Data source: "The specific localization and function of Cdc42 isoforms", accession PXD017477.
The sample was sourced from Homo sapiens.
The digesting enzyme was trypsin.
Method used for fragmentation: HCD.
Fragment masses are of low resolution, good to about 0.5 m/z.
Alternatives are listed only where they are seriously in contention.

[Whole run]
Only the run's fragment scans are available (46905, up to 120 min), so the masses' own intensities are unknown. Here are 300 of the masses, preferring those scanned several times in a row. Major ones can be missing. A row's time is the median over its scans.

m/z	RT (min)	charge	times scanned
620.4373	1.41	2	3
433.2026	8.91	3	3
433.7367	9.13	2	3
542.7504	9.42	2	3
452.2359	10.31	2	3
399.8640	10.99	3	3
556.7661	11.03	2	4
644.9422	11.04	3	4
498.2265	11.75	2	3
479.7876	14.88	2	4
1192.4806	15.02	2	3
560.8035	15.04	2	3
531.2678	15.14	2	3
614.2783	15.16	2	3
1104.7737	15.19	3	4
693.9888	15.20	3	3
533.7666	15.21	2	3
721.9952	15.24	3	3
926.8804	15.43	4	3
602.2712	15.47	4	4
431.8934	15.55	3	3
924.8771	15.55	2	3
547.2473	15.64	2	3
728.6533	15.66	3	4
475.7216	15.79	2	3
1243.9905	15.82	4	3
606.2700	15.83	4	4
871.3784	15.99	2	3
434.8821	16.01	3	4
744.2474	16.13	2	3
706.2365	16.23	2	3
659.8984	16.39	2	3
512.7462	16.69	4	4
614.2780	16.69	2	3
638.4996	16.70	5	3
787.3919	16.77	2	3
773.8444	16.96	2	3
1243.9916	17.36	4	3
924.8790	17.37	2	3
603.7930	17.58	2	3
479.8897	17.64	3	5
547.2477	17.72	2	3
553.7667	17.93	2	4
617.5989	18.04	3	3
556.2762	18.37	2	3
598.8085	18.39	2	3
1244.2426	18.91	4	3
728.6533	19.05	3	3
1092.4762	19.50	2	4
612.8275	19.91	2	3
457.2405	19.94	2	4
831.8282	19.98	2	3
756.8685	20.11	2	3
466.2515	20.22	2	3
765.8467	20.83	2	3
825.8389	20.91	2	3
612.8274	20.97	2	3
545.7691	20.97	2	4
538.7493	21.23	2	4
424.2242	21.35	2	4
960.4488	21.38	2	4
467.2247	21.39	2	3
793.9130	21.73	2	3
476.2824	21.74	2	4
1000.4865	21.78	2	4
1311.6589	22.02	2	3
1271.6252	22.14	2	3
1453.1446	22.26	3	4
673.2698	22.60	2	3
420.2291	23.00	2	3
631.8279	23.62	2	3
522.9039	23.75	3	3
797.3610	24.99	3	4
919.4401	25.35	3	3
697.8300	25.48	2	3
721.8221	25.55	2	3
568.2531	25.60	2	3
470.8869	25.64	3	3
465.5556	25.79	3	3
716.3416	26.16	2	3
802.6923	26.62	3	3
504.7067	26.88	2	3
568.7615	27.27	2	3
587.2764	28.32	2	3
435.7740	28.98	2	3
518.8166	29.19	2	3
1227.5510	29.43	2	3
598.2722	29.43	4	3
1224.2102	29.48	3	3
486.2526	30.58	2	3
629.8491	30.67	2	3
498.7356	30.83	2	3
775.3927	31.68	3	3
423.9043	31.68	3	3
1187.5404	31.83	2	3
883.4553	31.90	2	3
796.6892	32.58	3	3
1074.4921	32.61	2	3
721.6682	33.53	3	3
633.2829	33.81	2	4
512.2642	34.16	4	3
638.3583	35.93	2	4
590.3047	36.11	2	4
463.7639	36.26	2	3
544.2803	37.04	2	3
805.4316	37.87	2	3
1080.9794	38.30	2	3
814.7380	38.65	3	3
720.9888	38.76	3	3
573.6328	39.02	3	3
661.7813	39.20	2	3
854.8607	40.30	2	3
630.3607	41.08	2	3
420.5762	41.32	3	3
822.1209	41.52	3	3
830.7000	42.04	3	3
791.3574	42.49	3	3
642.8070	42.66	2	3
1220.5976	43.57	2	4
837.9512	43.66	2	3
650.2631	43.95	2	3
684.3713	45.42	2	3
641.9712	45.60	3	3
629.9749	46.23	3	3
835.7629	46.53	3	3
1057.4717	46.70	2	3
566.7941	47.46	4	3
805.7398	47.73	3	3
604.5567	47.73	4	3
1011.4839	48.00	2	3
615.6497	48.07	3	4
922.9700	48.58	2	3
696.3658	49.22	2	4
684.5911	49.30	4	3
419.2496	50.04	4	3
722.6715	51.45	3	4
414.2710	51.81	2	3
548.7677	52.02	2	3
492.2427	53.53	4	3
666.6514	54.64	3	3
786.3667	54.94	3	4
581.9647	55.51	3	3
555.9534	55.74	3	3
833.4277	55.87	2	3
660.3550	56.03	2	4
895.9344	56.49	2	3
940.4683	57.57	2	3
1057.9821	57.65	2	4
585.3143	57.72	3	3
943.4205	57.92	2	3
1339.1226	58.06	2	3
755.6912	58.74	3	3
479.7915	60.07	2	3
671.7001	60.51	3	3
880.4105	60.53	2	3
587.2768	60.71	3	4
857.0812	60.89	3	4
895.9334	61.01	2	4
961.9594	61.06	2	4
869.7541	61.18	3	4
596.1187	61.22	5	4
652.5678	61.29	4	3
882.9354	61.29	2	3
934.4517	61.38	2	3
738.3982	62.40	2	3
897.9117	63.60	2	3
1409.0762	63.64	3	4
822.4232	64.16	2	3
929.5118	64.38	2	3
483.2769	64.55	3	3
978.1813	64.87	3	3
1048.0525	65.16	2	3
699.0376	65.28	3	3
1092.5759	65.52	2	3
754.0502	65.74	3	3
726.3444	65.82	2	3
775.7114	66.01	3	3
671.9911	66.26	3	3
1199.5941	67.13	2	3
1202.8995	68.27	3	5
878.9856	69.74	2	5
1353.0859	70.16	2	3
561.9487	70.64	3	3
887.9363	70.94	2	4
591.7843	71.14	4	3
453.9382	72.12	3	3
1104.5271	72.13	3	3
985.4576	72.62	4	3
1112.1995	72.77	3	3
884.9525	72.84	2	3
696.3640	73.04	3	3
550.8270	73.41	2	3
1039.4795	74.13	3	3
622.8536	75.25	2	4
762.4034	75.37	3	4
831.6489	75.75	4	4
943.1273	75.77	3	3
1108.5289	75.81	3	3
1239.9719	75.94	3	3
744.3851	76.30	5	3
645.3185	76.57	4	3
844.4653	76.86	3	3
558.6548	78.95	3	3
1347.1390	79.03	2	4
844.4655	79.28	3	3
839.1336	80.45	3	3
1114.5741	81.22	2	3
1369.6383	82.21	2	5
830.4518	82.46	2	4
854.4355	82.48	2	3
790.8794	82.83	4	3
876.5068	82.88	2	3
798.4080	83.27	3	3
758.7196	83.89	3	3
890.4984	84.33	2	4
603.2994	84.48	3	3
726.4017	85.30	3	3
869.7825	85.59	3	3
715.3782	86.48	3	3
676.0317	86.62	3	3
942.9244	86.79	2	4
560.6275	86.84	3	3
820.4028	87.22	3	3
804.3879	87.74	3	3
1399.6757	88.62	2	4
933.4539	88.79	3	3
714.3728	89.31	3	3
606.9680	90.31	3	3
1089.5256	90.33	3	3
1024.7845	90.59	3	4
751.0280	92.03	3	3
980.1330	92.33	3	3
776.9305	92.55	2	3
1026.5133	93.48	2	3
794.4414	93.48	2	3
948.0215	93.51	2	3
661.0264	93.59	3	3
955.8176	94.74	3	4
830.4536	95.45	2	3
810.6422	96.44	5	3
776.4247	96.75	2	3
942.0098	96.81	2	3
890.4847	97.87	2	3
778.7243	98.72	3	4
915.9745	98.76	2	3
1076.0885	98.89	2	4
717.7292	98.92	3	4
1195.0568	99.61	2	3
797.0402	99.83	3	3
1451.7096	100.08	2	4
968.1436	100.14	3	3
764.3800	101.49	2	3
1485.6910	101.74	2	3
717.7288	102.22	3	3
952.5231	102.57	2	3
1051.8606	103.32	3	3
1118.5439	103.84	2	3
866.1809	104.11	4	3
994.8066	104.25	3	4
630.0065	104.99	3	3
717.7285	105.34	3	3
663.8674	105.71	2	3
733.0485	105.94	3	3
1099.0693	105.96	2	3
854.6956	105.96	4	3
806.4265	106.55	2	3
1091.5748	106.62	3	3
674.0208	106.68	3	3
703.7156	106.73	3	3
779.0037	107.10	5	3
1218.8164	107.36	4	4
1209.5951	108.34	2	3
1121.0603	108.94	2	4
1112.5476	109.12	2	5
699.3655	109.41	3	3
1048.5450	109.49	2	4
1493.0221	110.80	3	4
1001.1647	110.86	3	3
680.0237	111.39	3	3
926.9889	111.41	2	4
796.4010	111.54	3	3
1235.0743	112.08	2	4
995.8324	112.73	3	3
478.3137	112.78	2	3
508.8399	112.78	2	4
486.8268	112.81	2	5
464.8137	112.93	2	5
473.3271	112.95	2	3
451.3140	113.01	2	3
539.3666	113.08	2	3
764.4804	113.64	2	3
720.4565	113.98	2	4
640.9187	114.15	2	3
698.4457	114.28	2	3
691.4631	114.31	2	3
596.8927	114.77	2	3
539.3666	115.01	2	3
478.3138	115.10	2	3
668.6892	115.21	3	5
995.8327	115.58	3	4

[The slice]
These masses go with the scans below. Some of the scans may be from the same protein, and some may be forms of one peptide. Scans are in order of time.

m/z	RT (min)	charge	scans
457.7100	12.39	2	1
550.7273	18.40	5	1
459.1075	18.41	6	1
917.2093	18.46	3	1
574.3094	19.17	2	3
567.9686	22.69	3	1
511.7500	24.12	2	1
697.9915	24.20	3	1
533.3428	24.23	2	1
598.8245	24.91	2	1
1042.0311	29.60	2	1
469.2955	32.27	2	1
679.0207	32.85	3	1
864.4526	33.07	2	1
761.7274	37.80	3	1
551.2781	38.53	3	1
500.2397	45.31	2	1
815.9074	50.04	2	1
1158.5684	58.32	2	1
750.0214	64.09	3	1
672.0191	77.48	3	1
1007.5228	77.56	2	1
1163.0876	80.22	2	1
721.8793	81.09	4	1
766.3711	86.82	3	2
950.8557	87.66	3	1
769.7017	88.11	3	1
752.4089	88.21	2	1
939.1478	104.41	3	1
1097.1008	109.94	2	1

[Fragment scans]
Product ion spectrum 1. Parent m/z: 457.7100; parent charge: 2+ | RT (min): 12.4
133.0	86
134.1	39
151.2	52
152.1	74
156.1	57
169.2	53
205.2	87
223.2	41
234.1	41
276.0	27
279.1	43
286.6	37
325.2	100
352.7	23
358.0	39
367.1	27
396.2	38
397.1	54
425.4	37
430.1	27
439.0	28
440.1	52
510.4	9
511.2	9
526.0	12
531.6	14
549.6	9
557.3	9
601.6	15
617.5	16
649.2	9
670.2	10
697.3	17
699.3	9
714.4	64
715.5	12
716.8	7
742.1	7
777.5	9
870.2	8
Putative IDs: no confident match

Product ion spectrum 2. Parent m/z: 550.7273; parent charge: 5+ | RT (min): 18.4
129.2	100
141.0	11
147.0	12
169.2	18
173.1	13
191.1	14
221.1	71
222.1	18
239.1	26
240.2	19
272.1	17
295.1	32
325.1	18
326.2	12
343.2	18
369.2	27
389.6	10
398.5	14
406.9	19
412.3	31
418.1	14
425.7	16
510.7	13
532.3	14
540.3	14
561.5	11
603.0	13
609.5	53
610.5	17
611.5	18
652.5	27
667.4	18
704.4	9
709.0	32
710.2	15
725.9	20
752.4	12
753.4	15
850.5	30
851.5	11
Putative IDs: {"KDVPVKKPAGPSISKPAAKPAAAGAPPAK": 0.99}
Annotation: b4++ (221.1), y14++ (609.5), y4 (412.3), y10 (850.5), y22+++ (652.5), y14+++ (406.9), b3 (343.2), b6 (667.4), y7 (611.5), y10++ (425.7), y9 (753.4), b7++ (398.5), y6 (540.3), b12++ (603.0), y1 (147.0), y10 13C (851.5)

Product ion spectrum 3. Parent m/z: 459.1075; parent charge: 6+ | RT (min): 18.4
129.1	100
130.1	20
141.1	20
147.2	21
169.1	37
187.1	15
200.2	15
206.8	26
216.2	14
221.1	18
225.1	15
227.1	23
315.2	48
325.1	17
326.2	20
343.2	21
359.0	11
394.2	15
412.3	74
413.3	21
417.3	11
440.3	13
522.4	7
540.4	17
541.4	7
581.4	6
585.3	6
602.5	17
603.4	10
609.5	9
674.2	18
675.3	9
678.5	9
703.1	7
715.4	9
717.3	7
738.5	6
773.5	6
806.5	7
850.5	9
The same neutral mass as scan 2, at another charge and at about the same time. The peaks in common include scan 2's b3, y1, y4, y6, y10 and y14++.
Putative IDs: {"KDVPVKKPAGPSISKPAAKPAAAGAPPAK": 0.90}
Annotation: y1-H2O (129.1), y4 (412.3), y3 (315.2), y4++ (206.8), b2-NH3 (227.1), y1 (147.2), b3 (343.2), y4 13C (413.3), b3-NH3 (326.2), y6 (540.4), y2-H2O (200.2), y4-H2O (394.2), a2 (216.2), b4 (440.3), y10 (850.5), y14++ (609.5), y6 13C (541.4), y16++ (717.3), b14++ (703.1), y17++ (773.5)

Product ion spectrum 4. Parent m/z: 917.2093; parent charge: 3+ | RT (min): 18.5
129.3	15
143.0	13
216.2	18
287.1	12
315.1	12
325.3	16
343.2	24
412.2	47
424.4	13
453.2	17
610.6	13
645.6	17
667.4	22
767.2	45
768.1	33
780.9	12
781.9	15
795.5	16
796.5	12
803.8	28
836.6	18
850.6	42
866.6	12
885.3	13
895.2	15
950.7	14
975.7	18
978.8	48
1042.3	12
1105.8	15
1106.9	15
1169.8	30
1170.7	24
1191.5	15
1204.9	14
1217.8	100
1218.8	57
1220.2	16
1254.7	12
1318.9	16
Same neutral mass as scan 3, in a different charge state and at about the same time. The peaks in common include scan 3's b3, y3, y4 and y10.
Putative IDs: {"KDVPVKKPAGPSISKPAAKPAAAGAPPAK": 0.90}
Annotation: y14 (1217.8), y14 13C (1218.8), y4 (412.2), b15++ (767.2), y10 (850.6), b25++ (1169.8), b3 (343.2), b6 (667.4), y27+++ (836.6), a2 (216.2), b7 (795.5), b3-H2O or b6-H2O++ (325.3), b23++ (1105.8), b19++ (950.7), y20-H2O++ (885.3), y23++ (1042.3), y3 (315.1)

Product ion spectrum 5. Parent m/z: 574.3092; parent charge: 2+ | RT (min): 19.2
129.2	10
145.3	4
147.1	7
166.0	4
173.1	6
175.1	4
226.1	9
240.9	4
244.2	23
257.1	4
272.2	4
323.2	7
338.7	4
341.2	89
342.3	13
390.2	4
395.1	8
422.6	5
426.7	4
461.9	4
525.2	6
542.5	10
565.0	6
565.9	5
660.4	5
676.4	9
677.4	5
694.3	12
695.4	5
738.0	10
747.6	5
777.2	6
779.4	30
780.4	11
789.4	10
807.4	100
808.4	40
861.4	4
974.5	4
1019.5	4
Putative IDs: {"TRDYASLPPK": 0.90}
Annotation: b7 (807.4), y3 (341.2), b7 13C (808.4), a7 (779.4), y2 (244.2), b6 (694.3), y1-H2O (129.2), b7-H2O (789.4), y2-H2O (226.1), b6-H2O (676.4), b7-H2O++ (395.1), y3-H2O (323.2), y1 (147.1), b6-H2O 13C (677.4), b6 13C (695.4)

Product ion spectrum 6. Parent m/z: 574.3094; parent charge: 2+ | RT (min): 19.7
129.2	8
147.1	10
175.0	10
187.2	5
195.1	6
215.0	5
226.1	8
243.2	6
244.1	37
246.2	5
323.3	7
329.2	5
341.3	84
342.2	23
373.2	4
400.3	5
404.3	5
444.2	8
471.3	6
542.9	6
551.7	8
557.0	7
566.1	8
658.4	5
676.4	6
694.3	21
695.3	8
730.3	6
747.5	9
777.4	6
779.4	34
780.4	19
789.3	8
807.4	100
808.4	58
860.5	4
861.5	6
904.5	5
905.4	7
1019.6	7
Same precursor as scan 5. Shared peaks include scan 5's b6, b7, y1, y2 and y3.
Putative IDs: {"TRDYASLPPK": 0.99}
Annotation: b7 (807.4), y3 (341.3), b7 13C (808.4), y2 (244.1), a7 (779.4), b6 (694.3), y1 (147.1), y1-H2O (129.2), y2-H2O (226.1), precursor-NH3++ (566.1), b6 13C (695.3), b7-H2O (789.3), b6-H2O (676.4), b8 (904.5), b3 (373.2)

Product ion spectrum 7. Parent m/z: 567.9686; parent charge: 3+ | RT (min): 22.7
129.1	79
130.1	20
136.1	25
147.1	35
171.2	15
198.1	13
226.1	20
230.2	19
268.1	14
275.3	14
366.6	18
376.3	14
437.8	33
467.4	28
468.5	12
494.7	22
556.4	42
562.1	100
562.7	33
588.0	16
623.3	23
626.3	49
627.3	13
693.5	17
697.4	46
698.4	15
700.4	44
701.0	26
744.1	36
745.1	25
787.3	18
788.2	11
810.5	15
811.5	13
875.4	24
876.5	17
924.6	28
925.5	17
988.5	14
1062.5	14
Putative IDs: {"QSSPQLHNLASYTKK": 0.99}
Annotation: precursor-H2O+++ (562.1), y1-H2O (129.1), y5 (626.3), y6 (697.4), y12++ (700.4), y13++ (744.1), y1 (147.1), b8-H2O++ (437.8), y8 (924.6), y12+++ (467.4), immonium Y (136.1), b6-H2O (623.3), y14++ (787.3), y8 13C (925.5), y10++ (588.0), y6 13C (698.4), y7 (810.5), y2 (275.3), y3 (376.3), y5 13C (627.3), b2-H2O (198.1)

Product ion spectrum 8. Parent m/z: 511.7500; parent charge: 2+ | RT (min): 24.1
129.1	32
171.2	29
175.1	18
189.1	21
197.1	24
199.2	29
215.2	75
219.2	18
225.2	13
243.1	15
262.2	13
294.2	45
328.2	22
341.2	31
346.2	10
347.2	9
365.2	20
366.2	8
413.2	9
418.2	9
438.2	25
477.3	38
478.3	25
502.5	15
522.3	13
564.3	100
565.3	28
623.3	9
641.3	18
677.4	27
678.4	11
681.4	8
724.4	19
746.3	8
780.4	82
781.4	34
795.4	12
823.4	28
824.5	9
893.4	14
Putative IDs: {"ELCLSSQSR": 0.90}
Annotation: y5 (564.3), y7 (780.4), a2 (215.2), y4 (477.3), y7 13C (781.4), y5 13C (565.3), y6 (677.4), b3-H2O (328.2), y1 (175.1), b2 (243.1), y8 (893.4), b2-H2O (225.2), y2 (262.2), y6 13C (678.4), b3 (346.2)

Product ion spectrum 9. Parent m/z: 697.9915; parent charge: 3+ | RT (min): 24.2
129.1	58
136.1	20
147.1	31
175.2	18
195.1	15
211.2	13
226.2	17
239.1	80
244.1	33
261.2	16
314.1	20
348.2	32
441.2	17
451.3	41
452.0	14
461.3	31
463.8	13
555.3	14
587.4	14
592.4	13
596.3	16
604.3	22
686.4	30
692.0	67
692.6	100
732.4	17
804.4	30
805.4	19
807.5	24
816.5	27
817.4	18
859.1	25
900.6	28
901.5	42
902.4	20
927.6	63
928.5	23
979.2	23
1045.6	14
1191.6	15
Putative IDs: {"HTHIDKPDCSGPPMDISNK": 0.90}
Annotation: b2 (239.1), precursor-H2O+++ (692.0), y17++ (927.6), y1-H2O (129.1), y8 (901.5), y8++ (451.3), y2-NH3 (244.1), y3 (348.2), y4 (461.3), y1 (147.1), y7 (804.4), b15++ (816.5), y16++ (859.1), b15-H2O++ (807.5), b5 (604.3), y8 13C (902.4), y7 13C (805.4), b6 (732.4), y2 (261.2), b11++ (596.3), b11 (1191.6), b11-H2O++ (587.4), y10 (1045.6), a2 (211.2)

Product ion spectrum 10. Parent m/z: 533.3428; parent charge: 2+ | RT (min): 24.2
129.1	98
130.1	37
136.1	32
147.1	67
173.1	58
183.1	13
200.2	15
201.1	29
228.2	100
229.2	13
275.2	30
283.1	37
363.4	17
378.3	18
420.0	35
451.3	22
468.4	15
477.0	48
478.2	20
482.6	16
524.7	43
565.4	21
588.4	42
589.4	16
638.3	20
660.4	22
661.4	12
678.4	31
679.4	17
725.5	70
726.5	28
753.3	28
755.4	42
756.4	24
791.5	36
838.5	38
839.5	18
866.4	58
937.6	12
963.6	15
Putative IDs: {"LNIHSIIKK": 0.99}
Annotation: b2 (228.2), y1-H2O (129.1), y6 (725.5), y1 (147.1), y8++ (477.0), precursor-H2O++ (524.7), y5 (588.4), y7 (838.5), b5++ (283.1), b7 (791.5), y7++ (420.0), b6 (678.4), y2 (275.2), y6 13C (726.5), b6-H2O (660.4), b5 (565.4), y7 13C (839.5), y6++ (363.4), b6 13C (679.4), y5 13C (589.4), a2 (200.2)

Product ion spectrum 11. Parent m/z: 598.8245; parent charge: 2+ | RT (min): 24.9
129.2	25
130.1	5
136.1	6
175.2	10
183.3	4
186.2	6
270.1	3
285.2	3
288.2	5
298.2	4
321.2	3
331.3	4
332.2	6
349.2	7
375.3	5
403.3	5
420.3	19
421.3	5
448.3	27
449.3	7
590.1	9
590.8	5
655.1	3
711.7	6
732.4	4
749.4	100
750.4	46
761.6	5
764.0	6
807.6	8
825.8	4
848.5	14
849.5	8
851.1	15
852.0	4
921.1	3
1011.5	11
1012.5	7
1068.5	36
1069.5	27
Putative IDs: {"KGYVPSNYIR": 0.99}
Annotation: y6 (749.4), y6 13C (750.4), y9 (1068.5), y9 13C (1069.5), b4 (448.3), a4 (420.3), y7 (848.5), y8 (1011.5), y1 (175.2), precursor-H2O++ (590.1), y7 13C (849.5), y8 13C (1012.5), b3 (349.2), b4 13C (449.3), b3-NH3 (332.2), immonium Y (136.1), b2 (186.2), y2 (288.2), y6++ (375.3), b3-H2O (331.3), y6-NH3 (732.4), y2-H2O (270.1), a3 (321.2)

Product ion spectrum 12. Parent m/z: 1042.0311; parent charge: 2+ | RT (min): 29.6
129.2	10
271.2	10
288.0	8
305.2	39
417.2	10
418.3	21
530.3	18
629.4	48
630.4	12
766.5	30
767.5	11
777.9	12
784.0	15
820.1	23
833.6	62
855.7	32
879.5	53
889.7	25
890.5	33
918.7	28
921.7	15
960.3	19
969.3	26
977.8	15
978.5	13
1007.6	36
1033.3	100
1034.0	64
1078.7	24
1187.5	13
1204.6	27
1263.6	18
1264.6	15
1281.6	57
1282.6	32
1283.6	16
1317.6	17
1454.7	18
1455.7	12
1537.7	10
Putative IDs: {"MREIVHIQAGQCGNQIGTK": 0.90}
Annotation: precursor-H2O++ (1033.3), b15++ (833.6), b7 (879.5), b5 (629.4), y3 (305.2), b8 (1007.6), b6 (766.5), b17++ (918.7), y12 (1204.6), b9 (1078.7), y4 (418.3), b11 (1263.6), y14 (1454.7), b4 (530.3), y13 (1317.6), b11 13C (1264.6), y12-NH3 (1187.5), y14 13C (1455.7), b5 13C (630.4), b6 13C (767.5), b14 (1537.7), b3 (417.2), y1-H2O (129.2), b2-NH3 (271.2), b2 (288.0)

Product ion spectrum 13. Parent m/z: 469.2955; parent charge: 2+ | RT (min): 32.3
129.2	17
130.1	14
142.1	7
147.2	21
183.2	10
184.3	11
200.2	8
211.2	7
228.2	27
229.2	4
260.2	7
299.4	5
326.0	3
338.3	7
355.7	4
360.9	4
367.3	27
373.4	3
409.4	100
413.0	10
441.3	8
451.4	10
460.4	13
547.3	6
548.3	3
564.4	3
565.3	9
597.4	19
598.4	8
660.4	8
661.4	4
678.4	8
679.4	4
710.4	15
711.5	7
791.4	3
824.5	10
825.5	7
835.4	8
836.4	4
Relative to scan 10, the neutral mass is about 128.09 Da lighter. Shared peaks include that scan's b2, b5, b6, b7 and y1. Moved by the same mass, divided by the ion's charge: that scan's y6 to 597.4 (y5 here), y6++ to 299.4 (y5++ here), y7 to 710.4 (y6 here), y7++ to 355.7 (y6++ here), y8++ to 413.0 (y7++ here).
Putative IDs: {"LNIHSIIK": 0.99}
Annotation: b2 (228.2), y1 (147.2), y5 (597.4), y1-H2O (129.2), y6 (710.4), y7 (824.5), y7++ (413.0), b5 (565.3), b6 (678.4), a2 (200.2), y5 13C (598.4), b6-H2O (660.4), y2 (260.2), b2-NH3 (211.2), y6 13C (711.5), b5-H2O (547.3), y5++ (299.4), y6++ (355.7), b6 13C (679.4), b7 (791.4), y3 (373.4)

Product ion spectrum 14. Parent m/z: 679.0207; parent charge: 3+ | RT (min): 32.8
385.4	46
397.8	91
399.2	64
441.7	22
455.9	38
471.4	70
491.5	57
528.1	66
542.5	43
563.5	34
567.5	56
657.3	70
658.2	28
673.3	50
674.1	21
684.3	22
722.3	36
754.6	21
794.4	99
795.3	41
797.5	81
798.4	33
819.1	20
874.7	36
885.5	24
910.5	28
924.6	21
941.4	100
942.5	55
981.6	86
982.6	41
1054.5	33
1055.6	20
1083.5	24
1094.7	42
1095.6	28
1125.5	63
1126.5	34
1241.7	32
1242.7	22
Putative IDs: {"VAGREGNLIAIFHEEHSR": 0.99}
Annotation: y7 (941.4), y6 (794.4), y6++ (397.8), b10 (981.6), b8 (797.5), y5 (657.3), y7++ (471.4), y3 (399.2), y9 (1125.5), b10++ (491.5), y7 13C (942.5), precursor-H2O+++ (673.3), b11 (1094.7), y6 13C (795.3), b10 13C (982.6), b9++ (455.9), y9 13C (1126.5), y9++ (563.5), b8 13C (798.4), y8 (1054.5), b12 (1241.7), b11 13C (1095.6), b9 (910.5), y5 13C (658.2), b12 13C (1242.7), b7 (684.3), b14++ (754.6), y8 13C (1055.6), b15++ (819.1)

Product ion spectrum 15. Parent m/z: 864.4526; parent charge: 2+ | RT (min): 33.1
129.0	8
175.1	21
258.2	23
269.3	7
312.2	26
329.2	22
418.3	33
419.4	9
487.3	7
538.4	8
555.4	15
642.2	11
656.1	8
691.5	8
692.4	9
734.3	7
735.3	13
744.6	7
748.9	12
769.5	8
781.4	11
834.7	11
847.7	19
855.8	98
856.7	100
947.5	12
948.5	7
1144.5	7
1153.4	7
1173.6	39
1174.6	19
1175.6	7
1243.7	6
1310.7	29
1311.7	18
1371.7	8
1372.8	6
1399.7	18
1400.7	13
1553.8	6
Putative IDs: {"NFRHPEIVGYSVPGR": 0.99}
Annotation: precursor-H2O++ (855.8), y11 (1173.6), b3 (418.3), y12 (1310.7), y3-NH3 (312.2), y3 (329.2), y1 (175.1), y11 13C (1174.6), b12 (1399.7), y12 13C (1311.7), b4 (555.4), y7 (735.3), b12 13C (1400.7), b13++ (748.9), y9 (947.5), b6 (781.4), b3 13C (419.4), a12 (1371.7), b4-NH3 (538.4), b12-H2O++ (691.5), y12++ (656.1), y13++ (734.3), y9 13C (948.5), b14 (1553.8)

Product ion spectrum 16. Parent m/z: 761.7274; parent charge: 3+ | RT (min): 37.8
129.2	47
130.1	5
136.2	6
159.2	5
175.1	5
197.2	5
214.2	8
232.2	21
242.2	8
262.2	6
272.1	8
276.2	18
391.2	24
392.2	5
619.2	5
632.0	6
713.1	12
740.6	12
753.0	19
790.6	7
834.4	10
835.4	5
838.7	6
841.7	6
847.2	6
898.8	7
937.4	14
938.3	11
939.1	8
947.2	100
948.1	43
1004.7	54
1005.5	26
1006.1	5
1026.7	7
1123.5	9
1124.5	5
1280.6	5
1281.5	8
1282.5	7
Putative IDs: {"FKDPNCVGTVLASRPHTLDGR": 0.90}
Annotation: y18++ (947.2), y19++ (1004.7), b3 (391.2), y2 (232.2), b2 (276.2), y14++ (740.6), y20+++ (713.1), y2-H2O (214.2), b19++ (1026.7), y17++ (898.8), y16++ (841.7), y18+++ (632.0), b3 13C (392.2), y1 (175.1)

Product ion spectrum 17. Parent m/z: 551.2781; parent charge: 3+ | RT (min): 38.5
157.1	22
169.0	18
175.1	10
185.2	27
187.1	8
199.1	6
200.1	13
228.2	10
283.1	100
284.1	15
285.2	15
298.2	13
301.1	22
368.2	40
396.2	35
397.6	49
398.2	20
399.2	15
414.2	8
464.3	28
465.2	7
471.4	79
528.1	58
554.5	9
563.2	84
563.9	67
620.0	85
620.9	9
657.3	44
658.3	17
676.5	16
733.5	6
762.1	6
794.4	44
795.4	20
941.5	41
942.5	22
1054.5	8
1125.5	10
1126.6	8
Relative to scan 14, this peptide measures about 383.23 Da lighter. Recurring here: that scan's y3, y5, y6, y6++, y7, y7++, y8 and y9. Moved by the same mass: scan 14's b7 to 301.1 (b3 here), b8 to 414.2 (b4 here).
Putative IDs: {"EGNLIAIFHEEHSR": 0.99}
Annotation: b3-H2O (283.1), y10++ (620.0), y9++ or b10++ (563.2), y7++ (471.4), y8++ (528.1), y6++ (397.6), y6 (794.4), y5 (657.3), y7 (941.5), b4-H2O (396.2), b12+++ (464.3), y7 13C (942.5), b3 (301.1), y1-H2O (157.1), y6 13C (795.4), b2-H2O (169.0), y5 13C (658.3), y11++ (676.5), y3 (399.2), y3++ (200.1), y1 (175.1), y9 (1125.5), y9-H2O++ or b10-NH3++ (554.5), y8 (1054.5), y9 13C (1126.6), b4 (414.2), b2 (187.1), y13++ (762.1), y12++ (733.5)

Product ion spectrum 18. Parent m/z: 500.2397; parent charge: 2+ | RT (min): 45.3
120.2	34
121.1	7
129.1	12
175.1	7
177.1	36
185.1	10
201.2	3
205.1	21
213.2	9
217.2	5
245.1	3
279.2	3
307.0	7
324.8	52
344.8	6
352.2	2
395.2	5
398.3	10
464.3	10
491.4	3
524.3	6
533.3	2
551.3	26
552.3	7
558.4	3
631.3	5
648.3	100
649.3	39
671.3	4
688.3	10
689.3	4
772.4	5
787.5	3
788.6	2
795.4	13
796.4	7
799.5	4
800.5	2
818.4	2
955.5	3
Putative IDs: {"GFFPSSCVR": 0.90}
Annotation: y6 (648.3), y6++ (324.8), y6 13C (649.3), a2 (177.1), immonium F (120.2), y5 (551.3), b2 (205.1), y7 (795.4), y7++ (398.3), y4 (464.3), y5 13C (552.3), y1 (175.1), y7 13C (796.4), y6-NH3 (631.3), precursor-H2O++ (491.4), b3 (352.2), y5-H2O (533.3)

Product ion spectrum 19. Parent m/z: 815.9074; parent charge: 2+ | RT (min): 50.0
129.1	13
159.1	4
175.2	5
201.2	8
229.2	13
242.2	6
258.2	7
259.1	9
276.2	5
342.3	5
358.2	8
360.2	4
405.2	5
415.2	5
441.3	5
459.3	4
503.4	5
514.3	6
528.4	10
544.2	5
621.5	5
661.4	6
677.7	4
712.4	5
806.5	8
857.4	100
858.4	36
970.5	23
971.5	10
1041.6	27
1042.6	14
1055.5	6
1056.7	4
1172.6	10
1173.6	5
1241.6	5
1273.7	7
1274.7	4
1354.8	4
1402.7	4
Putative IDs: {"VEETMALPQEGSLAR": 0.99}
Annotation: y8 (857.4), y8 13C (858.4), y10 (1041.6), y9 (970.5), y10 13C (1042.6), b2 (229.2), y11 (1172.6), y9 13C (971.5), a2 (201.2), b3 (358.2), y12 (1273.7), b6 (661.4), y3-NH3 (342.3), y11 13C (1173.6), y5 (503.4), y1 (175.2), b4-H2O (441.3), b4 (459.3), y12 13C (1274.7), y13 (1402.7)

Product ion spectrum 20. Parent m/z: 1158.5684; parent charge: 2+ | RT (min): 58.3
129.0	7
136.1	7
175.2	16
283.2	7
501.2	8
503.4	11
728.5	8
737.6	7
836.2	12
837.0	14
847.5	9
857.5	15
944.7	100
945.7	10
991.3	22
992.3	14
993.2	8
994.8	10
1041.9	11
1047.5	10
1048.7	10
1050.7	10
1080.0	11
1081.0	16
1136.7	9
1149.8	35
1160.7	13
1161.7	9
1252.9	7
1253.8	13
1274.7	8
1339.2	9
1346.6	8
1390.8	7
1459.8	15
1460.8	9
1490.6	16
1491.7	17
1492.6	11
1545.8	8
Against scan 19, this peptide measures about 685.32 Da heavier. Shared peaks include that scan's y1, y5 and y8. Moved by the same mass: scan 19's b6 to 1346.6 (b12 here).
Putative IDs: {"LCPDTRVEETMALPQEGSLAR": 0.90}
Annotation: y17++ (944.7), precursor-H2O++ (1149.8), y1 (175.2), y8 (857.5), b13 (1459.8), y5 (503.4), y19++ (1050.7), b13 13C (1460.8), b12 (1346.6)

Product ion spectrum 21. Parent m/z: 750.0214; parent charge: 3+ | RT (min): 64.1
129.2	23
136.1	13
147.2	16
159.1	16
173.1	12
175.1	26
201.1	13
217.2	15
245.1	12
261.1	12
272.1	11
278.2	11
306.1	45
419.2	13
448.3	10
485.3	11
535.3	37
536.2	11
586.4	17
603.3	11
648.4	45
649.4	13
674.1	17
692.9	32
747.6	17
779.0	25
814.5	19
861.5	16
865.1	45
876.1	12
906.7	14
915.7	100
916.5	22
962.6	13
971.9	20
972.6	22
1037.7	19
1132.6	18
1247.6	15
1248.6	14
Putative IDs: {"ACMLTTATAHDGDVNVISWSR": 0.90}
Annotation: y17++ (915.7), y5 (648.4), b3 (306.1), y16++ (865.1), y4 (535.3), y12++ (692.9), y1 (175.1), y14++ (779.0), y18++ (971.9), y15++ (814.5), y19++ or b20++ (1037.7), y10 (1132.6), y6 (747.6), a2 (147.2), immonium W (159.1), y7 (861.5), y11 (1247.6), y11 13C (1248.6), y17-H2O++ (906.7), y5 13C (649.4), b4 (419.2), y2-NH3 (245.1), y4 13C (536.2), b6-H2O (603.3), y3 (448.3)

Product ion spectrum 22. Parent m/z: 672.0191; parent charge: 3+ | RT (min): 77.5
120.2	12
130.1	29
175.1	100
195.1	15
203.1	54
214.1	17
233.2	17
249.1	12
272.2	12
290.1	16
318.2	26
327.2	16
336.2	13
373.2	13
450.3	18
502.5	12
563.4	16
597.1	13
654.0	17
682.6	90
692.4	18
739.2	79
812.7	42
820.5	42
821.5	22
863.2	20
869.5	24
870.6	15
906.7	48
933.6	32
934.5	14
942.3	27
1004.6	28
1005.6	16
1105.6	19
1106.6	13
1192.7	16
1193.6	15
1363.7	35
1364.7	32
Putative IDs: {"MASTFIGNSTAIQELFKR": 0.98}
Annotation: y1 (175.1), y12++ (682.6), y13++ (739.2), b2 (203.1), y16++ (906.7), y14++ (812.7), y6 (820.5), y12 (1363.7), y12 13C (1364.7), y7 (933.6), y8 (1004.6), y17++ (942.3), y6 13C (821.5), y15++ (863.2), y9 (1105.6), y3 (450.3), y5 (692.4), y11++ (654.0), y10 (1192.7), y4 (563.4), y8 13C (1005.6), b3 (290.1), y10 13C (1193.6), y7 13C (934.5), b4-H2O (373.2), y10++ (597.1), y9 13C (1106.6), immonium F (120.2), b3-H2O (272.2)

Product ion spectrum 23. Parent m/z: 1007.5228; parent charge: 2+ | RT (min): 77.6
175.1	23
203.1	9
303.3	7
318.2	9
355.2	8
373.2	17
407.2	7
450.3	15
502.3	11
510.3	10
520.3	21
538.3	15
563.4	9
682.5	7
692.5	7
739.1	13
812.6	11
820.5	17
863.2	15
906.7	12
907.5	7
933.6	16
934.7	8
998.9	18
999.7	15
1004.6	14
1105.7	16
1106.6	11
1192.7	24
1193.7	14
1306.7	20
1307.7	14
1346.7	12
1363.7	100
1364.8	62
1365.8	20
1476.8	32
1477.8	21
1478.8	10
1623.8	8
Same neutral mass as scan 22, at another charge and at about the same time. Recurring here: scan 22's y9, y10, y12, y12++, y13++, y14++, y15++ and y16++.
Putative IDs: {"MASTFIGNSTAIQELFKR": 0.95}
Annotation: y12 (1363.7), y12 13C (1364.8), y13 (1476.8), y10 (1192.7), y1 or a2 (175.1), y13 13C (1477.8), b5-H2O (520.3), y11 (1306.7), precursor-H2O++ (998.9), y6 (820.5), b4-H2O (373.2), y9 (1105.7), y7 (933.6), y3 (450.3), b5 (538.3), y15++ (863.2), y8 (1004.6), y10 13C (1193.7), y11 13C (1307.7), y13++ (739.1), y16++ (906.7), y12-NH3 (1346.7), y14++ (812.6), y9 13C (1106.6), a5 (510.3), y4 (563.4), b2 (203.1), y14 (1623.8), y7 13C (934.7), y5 (692.5), y12++ (682.5), y2 (303.3)

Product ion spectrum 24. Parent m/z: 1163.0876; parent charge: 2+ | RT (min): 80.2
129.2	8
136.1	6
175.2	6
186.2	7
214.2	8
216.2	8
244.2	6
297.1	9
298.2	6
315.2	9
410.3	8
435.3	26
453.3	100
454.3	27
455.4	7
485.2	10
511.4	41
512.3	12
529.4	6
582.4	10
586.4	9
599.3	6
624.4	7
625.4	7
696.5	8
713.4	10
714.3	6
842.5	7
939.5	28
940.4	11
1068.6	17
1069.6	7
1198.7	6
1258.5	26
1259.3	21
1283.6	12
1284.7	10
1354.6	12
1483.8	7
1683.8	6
Putative IDs: {"NVTLTLAEEASQEPEMAPLGPK": 0.99}
Annotation: y5 (511.4), y9 (939.5), y10 (1068.6), y12 (1283.6), y13 (1354.6), y9 13C (940.4), y7 or b7 (713.4), y12 13C (1284.7), y6 (582.4), b3-H2O (297.1), b3 (315.2), y1-H2O (129.2), b2 (214.2), b4-H2O (410.3), b6-H2O (624.4), a2 (186.2), y10 13C (1069.6), y16 (1683.8), b5 (529.4), y11++ (599.3), y2 (244.2)

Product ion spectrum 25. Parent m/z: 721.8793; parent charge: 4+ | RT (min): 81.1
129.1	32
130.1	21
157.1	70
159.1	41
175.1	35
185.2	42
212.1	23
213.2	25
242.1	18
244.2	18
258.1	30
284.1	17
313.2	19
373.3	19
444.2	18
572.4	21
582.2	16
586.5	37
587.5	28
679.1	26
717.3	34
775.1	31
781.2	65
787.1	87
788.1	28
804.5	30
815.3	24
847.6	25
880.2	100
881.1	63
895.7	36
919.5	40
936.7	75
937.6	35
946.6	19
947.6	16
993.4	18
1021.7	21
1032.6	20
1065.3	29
Putative IDs: {"ALQECPNSGILWSEAIFLEARPQRR": 0.90}
Annotation: y14++ (880.2), y13++ (787.1), y15++ (936.7), a2 or y1-H2O (157.1), y20+++ (781.2), b2 (185.2), immonium W (159.1), y1 (175.1), precursor-H2O++++ (717.3), y18++ (1065.3), y11++ (679.1), y21+++ or a8 (815.3), y17++ (1021.7), b3 (313.2), y16++ (993.4)

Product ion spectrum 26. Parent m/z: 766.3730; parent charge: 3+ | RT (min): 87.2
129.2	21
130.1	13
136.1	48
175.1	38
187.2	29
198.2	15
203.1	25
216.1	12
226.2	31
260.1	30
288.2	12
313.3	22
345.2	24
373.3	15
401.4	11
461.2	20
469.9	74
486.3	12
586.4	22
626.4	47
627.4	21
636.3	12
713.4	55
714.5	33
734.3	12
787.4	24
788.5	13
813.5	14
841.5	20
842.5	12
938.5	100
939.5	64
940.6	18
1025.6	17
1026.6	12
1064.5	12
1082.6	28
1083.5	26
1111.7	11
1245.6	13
Putative IDs: {"MAGIFDVNTCYGSPQSPQLIR": 0.90}
Annotation: y8 (938.5), y8++ (469.9), y8 13C (939.5), y6 (713.4), immonium Y (136.1), y5 (626.4), y1 (175.1), y6 13C (714.5), b3 (260.1), b4++ (187.2), y10 (1082.6), b2 (203.1), a4 (345.2), y5 13C (627.4), y7 (841.5), y9 (1025.6), b4 (373.3), y11 (1245.6), y2 (288.2), y7 13C (842.5), y9 13C (1026.6), b7 (734.3), y3 (401.4)

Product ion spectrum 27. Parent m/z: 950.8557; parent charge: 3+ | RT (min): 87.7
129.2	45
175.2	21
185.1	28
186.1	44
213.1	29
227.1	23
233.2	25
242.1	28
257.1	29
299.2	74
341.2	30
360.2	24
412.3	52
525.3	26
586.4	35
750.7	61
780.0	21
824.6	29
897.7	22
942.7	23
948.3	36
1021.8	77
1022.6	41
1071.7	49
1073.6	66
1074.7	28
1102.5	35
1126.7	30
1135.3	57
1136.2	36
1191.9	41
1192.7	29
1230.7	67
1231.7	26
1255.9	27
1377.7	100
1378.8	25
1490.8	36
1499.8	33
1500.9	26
Putative IDs: {"VLQQLQVFTFFPESLPATKKPFER": 0.90}
Annotation: y17++ (1021.8), y9 (1073.6), y13++ (750.7), y19++ (1135.3), y20++ (1191.9), y16++ (948.3), y13 (1499.8), b3 (341.2), b2 (213.1), y9 13C (1074.7), a2 (185.1), y21++ (1255.9), y13 13C (1500.9), y15++ (897.7), y1 (175.2)

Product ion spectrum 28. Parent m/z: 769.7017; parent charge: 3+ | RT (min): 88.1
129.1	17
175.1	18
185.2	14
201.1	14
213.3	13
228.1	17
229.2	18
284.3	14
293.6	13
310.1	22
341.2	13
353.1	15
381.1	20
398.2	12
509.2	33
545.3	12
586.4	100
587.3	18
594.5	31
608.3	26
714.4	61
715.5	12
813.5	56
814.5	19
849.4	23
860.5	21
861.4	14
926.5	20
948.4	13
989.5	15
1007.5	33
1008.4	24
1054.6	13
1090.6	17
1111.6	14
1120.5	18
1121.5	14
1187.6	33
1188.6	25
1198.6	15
Putative IDs: {"KEVDYEAGDIPTEWEAWIR": 0.90}
Annotation: y9 (1187.6), b9 (1007.5), y9++ (594.5), y9 13C (1188.6), b9 13C (1008.4), y6 (860.5), b10 (1120.5), y1 (175.1), y8 (1090.6), y7 (989.5), y6 13C (861.4), b10 13C (1121.5), y4 (545.3)

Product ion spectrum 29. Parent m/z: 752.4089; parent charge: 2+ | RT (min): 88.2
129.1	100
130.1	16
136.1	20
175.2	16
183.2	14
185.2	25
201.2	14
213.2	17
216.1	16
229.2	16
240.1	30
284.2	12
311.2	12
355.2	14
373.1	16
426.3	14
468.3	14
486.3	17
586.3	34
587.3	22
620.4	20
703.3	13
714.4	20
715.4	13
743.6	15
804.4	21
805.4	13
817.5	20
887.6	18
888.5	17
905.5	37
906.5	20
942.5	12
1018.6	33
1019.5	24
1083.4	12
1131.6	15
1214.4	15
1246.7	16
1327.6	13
Putative IDs: {"EKDILTAIAADLCK": 0.90}
Annotation: y1-H2O (129.1), y9 (905.5), y10 (1018.6), b2-H2O (240.1), y10 13C (1019.5), y8 (804.4), y9 13C (906.5), y6 (620.4), b4 (486.3), y12 (1246.7), b3 (373.1), precursor-H2O++ (743.6), y11 (1131.6), b4-H2O (468.3), b3-H2O (355.2), y8 13C (805.4)

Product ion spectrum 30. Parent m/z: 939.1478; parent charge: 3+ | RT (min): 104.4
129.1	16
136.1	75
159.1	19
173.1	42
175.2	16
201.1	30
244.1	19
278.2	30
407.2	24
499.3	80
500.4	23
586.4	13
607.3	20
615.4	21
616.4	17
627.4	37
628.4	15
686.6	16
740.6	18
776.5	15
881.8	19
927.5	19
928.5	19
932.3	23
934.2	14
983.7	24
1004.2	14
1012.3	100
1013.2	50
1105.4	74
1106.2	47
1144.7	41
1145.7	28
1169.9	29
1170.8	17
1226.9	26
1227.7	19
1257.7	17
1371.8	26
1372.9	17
Putative IDs: {"SLYNEWGCTNYINLGSFLIKPVQR": 0.90}
Annotation: y18++ (1012.3), y4 (499.3), immonium Y (136.1), y19++ (1105.4), a2 (173.1), y10 (1144.7), y5 (627.4), b2 (201.1), y20++ (1169.9), y10 13C (1145.7), y12 (1371.8), y21++ (1226.9), y17++ (983.7), y4 13C (500.4), y16++ (932.3), b5 (607.3), y15++ (881.8), immonium W (159.1), y6 (740.6), y12 13C (1372.9), y11 (1257.7), y1 (175.2), y12++ (686.6), y5 13C (628.4)

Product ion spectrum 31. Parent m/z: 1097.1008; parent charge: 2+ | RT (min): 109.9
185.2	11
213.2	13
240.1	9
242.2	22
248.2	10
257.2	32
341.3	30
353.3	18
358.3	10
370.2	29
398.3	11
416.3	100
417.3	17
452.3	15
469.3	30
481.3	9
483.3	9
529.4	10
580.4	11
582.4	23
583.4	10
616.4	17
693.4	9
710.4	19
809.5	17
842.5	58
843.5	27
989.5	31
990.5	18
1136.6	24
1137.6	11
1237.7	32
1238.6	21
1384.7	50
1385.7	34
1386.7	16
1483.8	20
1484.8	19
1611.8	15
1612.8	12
Against scan 27, the neutral mass is about 657.36 Da lighter. Recurring here: that scan's b2 and b3. Shifted by that mass: scan 27's y9 to 416.3 (y4 here), y13 to 842.5 (y8 here).
Putative IDs: {"VLQQLQVFTFFPESLPATK": 0.99}
Annotation: y4 (416.3), y8 (842.5), y12 (1384.7), y12 13C (1385.7), y11 (1237.7), y9 (989.5), b3 (341.3), b4 (469.3), y8 13C (843.5), y10 (1136.6), b5 (582.4), y11 13C (1238.6), y13 (1483.8), b6 (710.4), y13 13C (1484.8), y9 13C (990.5), y4 13C (417.3), b7 (809.5), y6 (616.4), b4-NH3 (452.3), y14 (1611.8), b2 (213.2), y14 13C (1612.8), a2 (185.2), y4-H2O (398.3), y10 13C (1137.6), b5 13C (583.4), y5 (529.4), y2 (248.2), b6-NH3 (693.4)

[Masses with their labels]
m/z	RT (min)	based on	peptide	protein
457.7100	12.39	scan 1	unlabelled	-
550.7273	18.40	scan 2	KDVPVKKPAGPSISKPAAKPAAAGAPPAK	MYL6B
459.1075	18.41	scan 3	KDVPVKKPAGPSISKPAAKPAAAGAPPAK	MYL6B
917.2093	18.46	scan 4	KDVPVKKPAGPSISKPAAKPAAAGAPPAK	MYL6B
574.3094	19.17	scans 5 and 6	TRDYASLPPK	DNMBP
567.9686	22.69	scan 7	QSSPQLHNLASYTKK	DNMBP
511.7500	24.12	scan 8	ELCLSSQSR	DNMBP
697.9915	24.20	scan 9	HTHIDKPDCSGPPMDISNK	TM9SF2
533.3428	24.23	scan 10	LNIHSIIKK	DNMBP
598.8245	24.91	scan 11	KGYVPSNYIR	DNMBP
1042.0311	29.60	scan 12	MREIVHIQAGQCGNQIGTK	TUBB6
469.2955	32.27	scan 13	LNIHSIIK	DNMBP
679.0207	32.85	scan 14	VAGREGNLIAIFHEEHSR	DNMBP
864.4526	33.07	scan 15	NFRHPEIVGYSVPGR	DNMBP
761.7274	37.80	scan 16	FKDPNCVGTVLASRPHTLDGR	DAZAP1
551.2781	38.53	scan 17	EGNLIAIFHEEHSR	DNMBP
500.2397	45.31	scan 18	GFFPSSCVR	DNMBP
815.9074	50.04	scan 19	VEETMALPQEGSLAR	DNMBP
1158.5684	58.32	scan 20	LCPDTRVEETMALPQEGSLAR	DNMBP
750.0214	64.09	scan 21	ACMLTTATAHDGDVNVISWSR	GRWD1
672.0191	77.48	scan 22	MASTFIGNSTAIQELFKR	TUBB6
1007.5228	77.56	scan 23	MASTFIGNSTAIQELFKR	TUBB6
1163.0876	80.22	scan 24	NVTLTLAEEASQEPEMAPLGPK	APBB1
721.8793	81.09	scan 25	ALQECPNSGILWSEAIFLEARPQRR	PRPF6
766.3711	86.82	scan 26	MAGIFDVNTCYGSPQSPQLIR	NDC1
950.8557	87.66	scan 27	VLQQLQVFTFFPESLPATKKPFER	DNMBP
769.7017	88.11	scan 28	KEVDYEAGDIPTEWEAWIR	NDUFAF2
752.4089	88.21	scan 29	EKDILTAIAADLCK	ALDH3A2
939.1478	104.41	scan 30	SLYNEWGCTNYINLGSFLIKPVQR	DNMBP
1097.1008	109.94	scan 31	VLQQLQVFTFFPESLPATK	DNMBP

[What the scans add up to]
- Scans 5, 6, 7, 8, 10, 11, 13, 14, 15, 17, 18, 19, 20, 27, 30 and 31: 15 peptides of Dynamin-binding protein (DNMBP, Q6XZF7). These scans cover residues 114-131, 299-319, 453-462, 494-508, 902-925, 992-1000, 1210-1251, 1468-1482 and 1563-1572 of its 1577 residues.
- Scans 12, 22 and 23: 2 peptides of Tubulin beta-6 chain (TUBB6, Q9BUF5). These scans cover residues 1-19 and 363-380 of its 446 residues.